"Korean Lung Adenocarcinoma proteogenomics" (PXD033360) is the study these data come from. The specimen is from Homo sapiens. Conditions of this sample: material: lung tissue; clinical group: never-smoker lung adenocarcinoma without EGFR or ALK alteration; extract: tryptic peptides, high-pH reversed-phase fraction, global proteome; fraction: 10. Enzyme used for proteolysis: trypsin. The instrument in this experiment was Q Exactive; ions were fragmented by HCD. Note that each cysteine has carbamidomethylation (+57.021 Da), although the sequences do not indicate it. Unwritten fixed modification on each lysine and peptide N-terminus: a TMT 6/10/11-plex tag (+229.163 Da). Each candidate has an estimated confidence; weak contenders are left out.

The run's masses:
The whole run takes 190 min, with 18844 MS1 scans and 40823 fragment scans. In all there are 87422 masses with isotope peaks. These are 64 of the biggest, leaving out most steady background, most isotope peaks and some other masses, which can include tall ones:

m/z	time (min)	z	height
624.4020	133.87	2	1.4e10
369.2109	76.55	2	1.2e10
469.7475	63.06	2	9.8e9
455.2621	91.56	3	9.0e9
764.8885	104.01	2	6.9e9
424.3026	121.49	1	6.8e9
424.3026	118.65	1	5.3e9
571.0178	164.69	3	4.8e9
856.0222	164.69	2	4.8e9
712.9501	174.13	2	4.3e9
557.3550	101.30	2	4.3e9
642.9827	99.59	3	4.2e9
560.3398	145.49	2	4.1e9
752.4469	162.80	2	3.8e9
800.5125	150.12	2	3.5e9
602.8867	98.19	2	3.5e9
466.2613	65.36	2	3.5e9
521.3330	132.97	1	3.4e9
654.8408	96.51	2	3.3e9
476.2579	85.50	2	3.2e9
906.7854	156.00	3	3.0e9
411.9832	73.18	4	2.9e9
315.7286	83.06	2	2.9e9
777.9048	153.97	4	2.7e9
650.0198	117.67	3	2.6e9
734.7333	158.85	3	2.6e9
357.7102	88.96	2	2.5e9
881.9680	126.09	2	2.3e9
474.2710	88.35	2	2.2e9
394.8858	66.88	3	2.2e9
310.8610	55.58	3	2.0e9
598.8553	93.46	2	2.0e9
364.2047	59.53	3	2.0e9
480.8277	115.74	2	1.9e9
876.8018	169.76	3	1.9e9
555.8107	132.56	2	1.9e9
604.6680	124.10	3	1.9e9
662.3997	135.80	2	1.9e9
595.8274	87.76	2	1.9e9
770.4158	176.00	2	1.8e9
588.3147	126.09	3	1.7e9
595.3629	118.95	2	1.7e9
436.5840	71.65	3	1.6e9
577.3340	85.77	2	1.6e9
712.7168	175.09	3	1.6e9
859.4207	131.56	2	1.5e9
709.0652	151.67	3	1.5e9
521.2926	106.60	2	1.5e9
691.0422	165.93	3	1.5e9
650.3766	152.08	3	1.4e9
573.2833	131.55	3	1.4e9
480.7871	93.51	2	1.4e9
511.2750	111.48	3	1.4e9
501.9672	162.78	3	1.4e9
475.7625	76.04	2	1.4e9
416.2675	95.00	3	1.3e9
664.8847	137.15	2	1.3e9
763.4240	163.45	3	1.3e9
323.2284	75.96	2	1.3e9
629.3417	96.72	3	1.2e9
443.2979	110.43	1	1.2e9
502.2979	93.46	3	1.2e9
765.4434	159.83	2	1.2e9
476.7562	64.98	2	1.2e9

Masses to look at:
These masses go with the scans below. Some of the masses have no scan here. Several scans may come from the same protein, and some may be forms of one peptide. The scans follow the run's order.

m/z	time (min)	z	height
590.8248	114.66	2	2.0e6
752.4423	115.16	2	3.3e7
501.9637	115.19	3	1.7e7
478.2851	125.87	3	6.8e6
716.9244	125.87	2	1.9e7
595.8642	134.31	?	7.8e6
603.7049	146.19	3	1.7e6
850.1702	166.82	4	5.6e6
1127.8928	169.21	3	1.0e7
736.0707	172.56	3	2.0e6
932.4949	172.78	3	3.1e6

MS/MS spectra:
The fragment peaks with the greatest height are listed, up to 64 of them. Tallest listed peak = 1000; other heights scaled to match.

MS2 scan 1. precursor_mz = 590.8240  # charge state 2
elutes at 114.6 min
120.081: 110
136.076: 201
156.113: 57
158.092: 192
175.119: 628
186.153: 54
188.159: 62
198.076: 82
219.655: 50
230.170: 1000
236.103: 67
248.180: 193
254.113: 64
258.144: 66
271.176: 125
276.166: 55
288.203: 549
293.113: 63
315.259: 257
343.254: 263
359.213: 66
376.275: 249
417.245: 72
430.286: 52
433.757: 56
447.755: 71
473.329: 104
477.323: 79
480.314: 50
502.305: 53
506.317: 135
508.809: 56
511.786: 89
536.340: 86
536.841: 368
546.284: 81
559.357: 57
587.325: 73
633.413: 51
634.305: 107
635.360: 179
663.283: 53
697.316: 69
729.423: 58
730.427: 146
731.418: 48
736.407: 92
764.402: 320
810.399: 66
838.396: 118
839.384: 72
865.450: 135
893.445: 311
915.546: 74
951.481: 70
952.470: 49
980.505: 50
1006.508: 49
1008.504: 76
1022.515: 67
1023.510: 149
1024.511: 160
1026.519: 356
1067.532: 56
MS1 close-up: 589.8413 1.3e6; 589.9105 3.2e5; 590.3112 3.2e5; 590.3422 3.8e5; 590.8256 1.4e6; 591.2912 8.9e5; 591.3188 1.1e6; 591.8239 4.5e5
Top hit: LYEEEIR (confidence 50%); alternatively LYEEELR (confidence 50%)
These differ only by I and L, which have the same mass.
Annotated peaks, assuming the first: 175.119 (y1), 288.203 (y2), 417.245 (y3), 546.284 (y4), 838.396 (y6), 343.254 (b1), 506.317 (b2), 635.360 (b3), 764.402 (b4), 893.445 (b5), 158.092 (y1-NH3), 271.176 (y2-NH3), 315.259 (a1), 736.407 (a4), 865.450 (a5), 136.076 (imm. Y), 230.170 (whole tag)

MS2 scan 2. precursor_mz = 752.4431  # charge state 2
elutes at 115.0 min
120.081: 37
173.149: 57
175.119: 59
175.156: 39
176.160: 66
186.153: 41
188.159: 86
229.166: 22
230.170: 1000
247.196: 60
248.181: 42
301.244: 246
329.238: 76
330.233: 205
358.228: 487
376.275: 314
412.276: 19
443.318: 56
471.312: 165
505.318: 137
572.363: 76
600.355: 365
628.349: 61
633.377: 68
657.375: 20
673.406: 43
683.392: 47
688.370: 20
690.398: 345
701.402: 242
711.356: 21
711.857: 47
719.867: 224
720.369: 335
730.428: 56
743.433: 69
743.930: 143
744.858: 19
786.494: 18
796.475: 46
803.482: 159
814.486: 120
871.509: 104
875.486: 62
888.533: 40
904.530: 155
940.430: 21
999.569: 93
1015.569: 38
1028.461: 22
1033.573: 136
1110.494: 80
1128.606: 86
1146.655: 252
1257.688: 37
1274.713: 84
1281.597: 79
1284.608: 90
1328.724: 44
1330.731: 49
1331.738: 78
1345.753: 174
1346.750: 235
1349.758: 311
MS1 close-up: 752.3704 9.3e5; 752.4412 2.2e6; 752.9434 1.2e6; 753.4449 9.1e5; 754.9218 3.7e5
Top hit: QLETLGQEK (confidence 99%)
Annotated peaks: 376.275 (y1), 505.318 (y2), 633.377 (y3), 690.398 (y4), 803.482 (y5), 904.530 (y6), 1033.573 (y7), 1146.655 (y8), 358.228 (b1), 471.312 (b2), 600.355 (b3), 701.402 (b4), 814.486 (b5), 871.509 (b6), 999.569 (b7), 1128.606 (b8), 1015.569 (y7-H2O), 683.392 (b4-H2O), 796.475 (b5-H2O), 330.233 (a1), 443.318 (a2), 572.363 (a3), 673.406 (a4), 786.494 (a5), 743.433 (precursor-H2O(2+)), 743.930 (precursor-NH3(2+)), 230.170 (whole tag)

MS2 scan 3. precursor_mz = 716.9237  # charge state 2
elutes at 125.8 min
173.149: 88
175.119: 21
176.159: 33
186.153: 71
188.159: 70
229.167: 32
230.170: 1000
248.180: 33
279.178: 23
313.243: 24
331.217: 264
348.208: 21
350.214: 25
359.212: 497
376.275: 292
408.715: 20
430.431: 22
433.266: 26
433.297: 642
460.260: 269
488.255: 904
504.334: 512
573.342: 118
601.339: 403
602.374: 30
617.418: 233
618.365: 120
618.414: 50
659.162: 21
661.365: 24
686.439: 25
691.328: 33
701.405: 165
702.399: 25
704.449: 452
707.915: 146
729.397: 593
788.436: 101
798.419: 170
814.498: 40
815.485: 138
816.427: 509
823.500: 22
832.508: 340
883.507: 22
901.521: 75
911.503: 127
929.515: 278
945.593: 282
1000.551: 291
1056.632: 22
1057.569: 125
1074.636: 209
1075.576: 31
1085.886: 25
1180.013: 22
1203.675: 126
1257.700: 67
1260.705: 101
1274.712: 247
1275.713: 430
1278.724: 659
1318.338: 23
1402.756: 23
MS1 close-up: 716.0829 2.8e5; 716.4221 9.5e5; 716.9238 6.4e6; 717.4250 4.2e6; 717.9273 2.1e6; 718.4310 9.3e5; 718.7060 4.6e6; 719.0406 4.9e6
Top hit: EELQSLAGK (confidence 99%)
Annotated peaks: 376.275 (y1), 433.297 (y2), 504.334 (y3), 617.418 (y4), 704.449 (y5), 832.508 (y6), 945.593 (y7), 1074.636 (y8), 359.212 (b1), 488.255 (b2), 601.339 (b3), 729.397 (b4), 816.427 (b5), 929.515 (b6), 1000.551 (b7), 1057.569 (b8), 686.439 (y5-H2O), 814.498 (y6-H2O), 815.485 (y6-NH3), 1056.632 (y8-H2O), 798.419 (b5-H2O), 911.503 (b6-H2O), 331.217 (a1), 460.260 (a2), 573.342 (a3), 701.405 (a4), 788.436 (a5), 901.521 (a6), 707.915 (precursor-H2O(2+)), 230.170 (whole tag)

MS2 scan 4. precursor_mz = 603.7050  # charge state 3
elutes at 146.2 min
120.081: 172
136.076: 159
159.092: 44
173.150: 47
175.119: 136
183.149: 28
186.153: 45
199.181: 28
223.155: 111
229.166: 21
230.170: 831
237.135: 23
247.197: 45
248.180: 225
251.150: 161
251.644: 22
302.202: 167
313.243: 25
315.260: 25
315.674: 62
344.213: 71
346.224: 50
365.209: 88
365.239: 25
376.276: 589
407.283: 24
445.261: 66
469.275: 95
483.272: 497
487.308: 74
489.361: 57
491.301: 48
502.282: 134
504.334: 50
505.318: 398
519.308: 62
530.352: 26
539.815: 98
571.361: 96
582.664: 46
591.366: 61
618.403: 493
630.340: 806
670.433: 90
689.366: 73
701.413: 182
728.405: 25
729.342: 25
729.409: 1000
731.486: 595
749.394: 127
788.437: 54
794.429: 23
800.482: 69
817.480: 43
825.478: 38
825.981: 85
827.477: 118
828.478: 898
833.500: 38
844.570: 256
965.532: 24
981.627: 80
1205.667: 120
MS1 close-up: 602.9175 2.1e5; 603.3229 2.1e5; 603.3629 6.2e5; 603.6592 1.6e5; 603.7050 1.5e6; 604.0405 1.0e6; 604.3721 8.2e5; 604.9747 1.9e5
Top hit: NTGQVVHLLLEK (confidence 99%)
Annotated peaks: 376.276 (y1), 505.318 (y2), 618.403 (y3), 731.486 (y4), 844.570 (y5), 981.627 (y6), 344.213 (b1), 445.261 (b2), 502.282 (b3), 630.340 (b4), 729.409 (b5), 828.478 (b6), 965.532 (b7), 483.272 (b7(2+)), 539.815 (b8(2+)), 487.308 (y2-H2O), 701.413 (a5), 800.482 (a6), 223.155 (internal-HL-CO), 237.135 (internal-VH), 251.150 (internal-HL), 230.170 (whole tag)

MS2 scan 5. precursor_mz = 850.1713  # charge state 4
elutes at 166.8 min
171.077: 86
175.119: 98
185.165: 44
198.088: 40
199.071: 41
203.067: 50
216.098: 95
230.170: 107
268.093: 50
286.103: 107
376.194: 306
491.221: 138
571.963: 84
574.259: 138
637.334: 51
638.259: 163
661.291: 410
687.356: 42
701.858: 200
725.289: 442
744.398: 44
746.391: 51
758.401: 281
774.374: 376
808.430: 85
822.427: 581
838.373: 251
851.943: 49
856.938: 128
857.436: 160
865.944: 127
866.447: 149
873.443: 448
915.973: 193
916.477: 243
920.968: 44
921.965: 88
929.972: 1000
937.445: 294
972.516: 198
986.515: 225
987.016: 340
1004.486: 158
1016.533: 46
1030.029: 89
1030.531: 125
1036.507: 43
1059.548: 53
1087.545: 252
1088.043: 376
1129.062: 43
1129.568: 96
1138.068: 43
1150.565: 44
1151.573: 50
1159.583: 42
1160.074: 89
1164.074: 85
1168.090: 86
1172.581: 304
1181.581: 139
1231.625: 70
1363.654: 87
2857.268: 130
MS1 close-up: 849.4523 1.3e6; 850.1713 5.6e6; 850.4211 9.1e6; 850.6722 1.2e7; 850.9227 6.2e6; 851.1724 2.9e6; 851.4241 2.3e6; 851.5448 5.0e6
Top hit: Q[Ammonia-loss]LYEEEIRELQSQISDTSVVLSM[Oxidation]DNSR (confidence 70%)
Annotated peaks: 175.119 (y1), 376.194 (y3), 491.221 (y4), 638.259 (y5), 725.289 (y6), 838.373 (y7), 937.445 (y8), 1036.507 (y9), 746.391 (b4), 1004.486 (b6), 637.334 (b8(2+)), 701.858 (b9(2+)), 758.401 (b10(2+)), 822.427 (b11(2+)), 865.944 (b12(2+)), 929.972 (b13(2+)), 986.515 (b14(2+)), 1030.029 (b15(2+)), 1087.545 (b16(2+)), 1138.068 (b17(2+)), 1181.581 (b18(2+)), 574.259 (y5-CH4SO), 661.291 (y6-CH4SO), 774.374 (y7-CH4SO), 873.443 (y8-CH4SO), 972.516 (y9-CH4SO), 1059.548 (y10-CH4SO), 856.938 (b12-H2O(2+)), 920.968 (b13-H2O(2+)), 1129.062 (b17-H2O(2+)), 1172.581 (b18-H2O(2+)), 198.088 (internal-QS-H2O), 203.067 (internal-SD), 216.098 (internal-QS), 230.170 (whole tag), 857.436 (b12-H2O(2+) isotope), 866.447 (b12(2+) isotope), 987.016 (b14(2+) isotope), 1030.531 (b15(2+) isotope), 1088.043 (b16(2+) isotope), 1129.568 (b17-H2O(2+) isotope)

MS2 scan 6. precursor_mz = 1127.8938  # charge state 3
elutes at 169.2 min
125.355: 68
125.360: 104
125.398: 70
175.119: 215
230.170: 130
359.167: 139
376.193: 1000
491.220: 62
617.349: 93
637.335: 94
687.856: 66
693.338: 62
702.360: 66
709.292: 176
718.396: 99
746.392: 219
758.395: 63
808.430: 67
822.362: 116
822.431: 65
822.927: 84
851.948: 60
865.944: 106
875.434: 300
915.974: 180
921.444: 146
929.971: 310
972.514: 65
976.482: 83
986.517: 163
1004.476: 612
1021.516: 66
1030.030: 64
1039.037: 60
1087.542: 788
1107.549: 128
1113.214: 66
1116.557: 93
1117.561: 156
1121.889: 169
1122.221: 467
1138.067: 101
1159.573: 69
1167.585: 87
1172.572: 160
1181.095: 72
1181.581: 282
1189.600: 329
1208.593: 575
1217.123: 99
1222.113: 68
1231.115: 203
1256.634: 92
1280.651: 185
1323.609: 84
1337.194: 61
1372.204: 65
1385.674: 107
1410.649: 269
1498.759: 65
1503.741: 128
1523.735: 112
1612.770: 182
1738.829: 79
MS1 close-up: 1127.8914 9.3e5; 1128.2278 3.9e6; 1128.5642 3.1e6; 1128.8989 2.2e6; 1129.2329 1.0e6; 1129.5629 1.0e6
Top hit: Q[Ammonia-loss]LYEEEIRELQSQISDTSVVLSMDNSR (confidence 70%)
Annotated peaks: 175.119 (y1), 376.193 (y3), 491.220 (y4), 709.292 (y6), 921.444 (y8), 1107.549 (y10), 1208.593 (y11), 1323.609 (y12), 1410.649 (y13), 1523.735 (y14), 1738.829 (y16), 1189.600 (y21(2+)), 617.349 (b3), 746.392 (b4), 875.434 (b5), 1004.476 (b6), 1117.561 (b7), 637.335 (b8(2+)), 758.395 (b10(2+)), 822.431 (b11(2+)), 865.944 (b12(2+)), 929.971 (b13(2+)), 986.517 (b14(2+)), 1030.030 (b15(2+)), 1087.542 (b16(2+)), 1138.067 (b17(2+)), 1181.581 (b18(2+)), 1231.115 (b19(2+)), 1280.651 (b20(2+)), 1337.194 (b21(2+)), 1503.741 (b24(2+)), 359.167 (y3-NH3), 1181.095 (y21-NH3(2+)), 1256.634 (b8-NH3), 1385.674 (b9-NH3), 693.338 (b9-NH3(2+)), 1498.759 (b10-NH3), 1021.516 (b15-NH3(2+)), 1172.572 (b18-H2O(2+)), 1222.113 (b19-H2O(2+)), 1372.204 (b22-NH3(2+)), 718.396 (a4), 976.482 (a6), 1121.889 (precursor-H2O(3+)), 1122.221 (precursor-NH3(3+)), 230.170 (whole tag), 822.927 (b11(2+) isotope)

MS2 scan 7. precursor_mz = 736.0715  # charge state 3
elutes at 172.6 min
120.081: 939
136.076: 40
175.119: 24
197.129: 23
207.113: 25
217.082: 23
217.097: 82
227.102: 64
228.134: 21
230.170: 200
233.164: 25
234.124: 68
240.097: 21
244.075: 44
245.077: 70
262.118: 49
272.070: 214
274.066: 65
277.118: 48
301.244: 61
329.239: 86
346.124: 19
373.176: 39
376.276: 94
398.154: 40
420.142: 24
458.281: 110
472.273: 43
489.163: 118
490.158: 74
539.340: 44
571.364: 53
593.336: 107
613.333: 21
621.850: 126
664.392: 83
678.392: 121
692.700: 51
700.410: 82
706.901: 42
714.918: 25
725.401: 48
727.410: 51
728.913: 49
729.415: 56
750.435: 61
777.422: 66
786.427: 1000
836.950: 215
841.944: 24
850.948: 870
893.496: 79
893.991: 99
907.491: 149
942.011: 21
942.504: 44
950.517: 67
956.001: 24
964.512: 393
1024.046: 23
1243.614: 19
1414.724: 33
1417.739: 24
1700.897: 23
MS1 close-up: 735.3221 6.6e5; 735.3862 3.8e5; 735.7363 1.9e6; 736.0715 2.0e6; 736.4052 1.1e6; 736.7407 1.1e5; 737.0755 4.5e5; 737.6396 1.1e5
Top hit: VELESRLEGLTDEINFL (confidence 90%)
Annotated peaks: 329.239 (b1), 458.281 (b2), 571.364 (b3), 700.410 (b4), 472.273 (b6(2+)), 593.336 (b8(2+)), 621.850 (b9(2+)), 678.392 (b10(2+)), 728.913 (b11(2+)), 786.427 (b12(2+)), 1700.897 (b13), 850.948 (b13(2+)), 907.491 (b14(2+)), 613.333 (b9-NH3(2+)), 777.422 (b12-H2O(2+)), 841.944 (b13-H2O(2+)), 956.001 (b15-NH3(2+)), 301.244 (a1), 217.082 (internal-ES), 228.134 (internal-IN), 234.124 (internal-NF-CO), 245.077 (internal-DE), 262.118 (internal-NF), 346.124 (internal-TDE), 120.081 (imm. F), 230.170 (whole tag), 729.415 (b11(2+) isotope)

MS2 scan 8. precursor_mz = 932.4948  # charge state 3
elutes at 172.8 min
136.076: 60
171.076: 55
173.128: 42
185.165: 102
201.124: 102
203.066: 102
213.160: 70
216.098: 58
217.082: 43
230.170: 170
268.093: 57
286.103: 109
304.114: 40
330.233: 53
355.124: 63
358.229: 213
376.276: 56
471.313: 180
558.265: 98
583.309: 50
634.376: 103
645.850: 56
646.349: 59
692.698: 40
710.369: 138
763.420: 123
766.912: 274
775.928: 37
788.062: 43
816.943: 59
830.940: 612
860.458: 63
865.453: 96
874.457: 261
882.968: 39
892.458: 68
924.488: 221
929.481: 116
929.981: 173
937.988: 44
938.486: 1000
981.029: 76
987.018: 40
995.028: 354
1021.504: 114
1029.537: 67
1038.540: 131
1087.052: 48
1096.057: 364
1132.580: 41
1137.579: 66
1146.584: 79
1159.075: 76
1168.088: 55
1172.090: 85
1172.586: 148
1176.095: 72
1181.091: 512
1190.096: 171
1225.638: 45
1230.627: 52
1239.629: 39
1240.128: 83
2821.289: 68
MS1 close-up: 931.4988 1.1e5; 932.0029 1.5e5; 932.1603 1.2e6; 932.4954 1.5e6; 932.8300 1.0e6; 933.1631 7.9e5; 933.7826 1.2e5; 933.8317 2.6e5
Top hit: QLYEEEIRELQSQISDTSVVLS (confidence 90%)
Annotated peaks: 358.229 (b1), 471.313 (b2), 634.376 (b3), 763.420 (b4), 892.458 (b5), 1021.504 (b6), 645.850 (b8(2+)), 710.369 (b9(2+)), 766.912 (b10(2+)), 830.940 (b11(2+)), 874.457 (b12(2+)), 938.486 (b13(2+)), 995.028 (b14(2+)), 1038.540 (b15(2+)), 1096.057 (b16(2+)), 1146.584 (b17(2+)), 1190.096 (b18(2+)), 1239.629 (b19(2+)), 201.124 (y2-H2O), 865.453 (b12-H2O(2+)), 929.481 (b13-H2O(2+)), 929.981 (b13-NH3(2+)), 1029.537 (b15-H2O(2+)), 1087.052 (b16-H2O(2+)), 1137.579 (b17-H2O(2+)), 1181.091 (b18-H2O(2+)), 1230.627 (b19-H2O(2+)), 330.233 (a1), 185.165 (internal-VL-CO), 203.066 (internal-SD), 213.160 (internal-VL), 216.098 (internal-QS), 217.082 (internal-DT), 286.103 (internal-SDT-H2O), 304.114 (internal-SDT), 136.076 (imm. Y), 230.170 (whole tag), 646.349 (b8(2+) isotope), 1240.128 (b19(2+) isotope)

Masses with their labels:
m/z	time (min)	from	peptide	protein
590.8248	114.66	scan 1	LYEEEIR (I or L uncertain)	KRT8 (or a close relative)
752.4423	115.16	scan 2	QLETLGQEK	KRT8 (or a close relative)
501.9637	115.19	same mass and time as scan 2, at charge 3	QLETLGQEK	KRT8 (or a close relative)
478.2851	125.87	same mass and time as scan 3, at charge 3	EELQSLAGK	KRT8 (or a close relative)
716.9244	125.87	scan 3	EELQSLAGK	KRT8 (or a close relative)
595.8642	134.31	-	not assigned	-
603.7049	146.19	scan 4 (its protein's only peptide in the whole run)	NTGQVVHLLLEK	PTPN13 (rests on one peptide)
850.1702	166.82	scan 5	Q[Ammonia-loss]LYEEEIRELQSQISDTSVVLSM[Oxidation]DNSR (uncertain)	KRT8 (or a close relative), if the peptide is right
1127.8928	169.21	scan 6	Q[Ammonia-loss]LYEEEIRELQSQISDTSVVLSMDNSR (uncertain)	KRT8 (or a close relative), if the peptide is right
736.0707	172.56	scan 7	VELESRLEGLTDEINFL	KRT8 (or a close relative)
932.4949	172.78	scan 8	QLYEEEIRELQSQISDTSVVLS	KRT8 (or a close relative)

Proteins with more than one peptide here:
- Scans 1, 2, 3, 7 and 8: 5 peptides of Keratin, type II cytoskeletal 8 (KRT8, P05787). These scans cover residues 150-158, 208-224, 226-247 and 287-295 of its 483 residues. 1 of the peptides could also come from a close relative. Scans 5 and 6 may belong here too.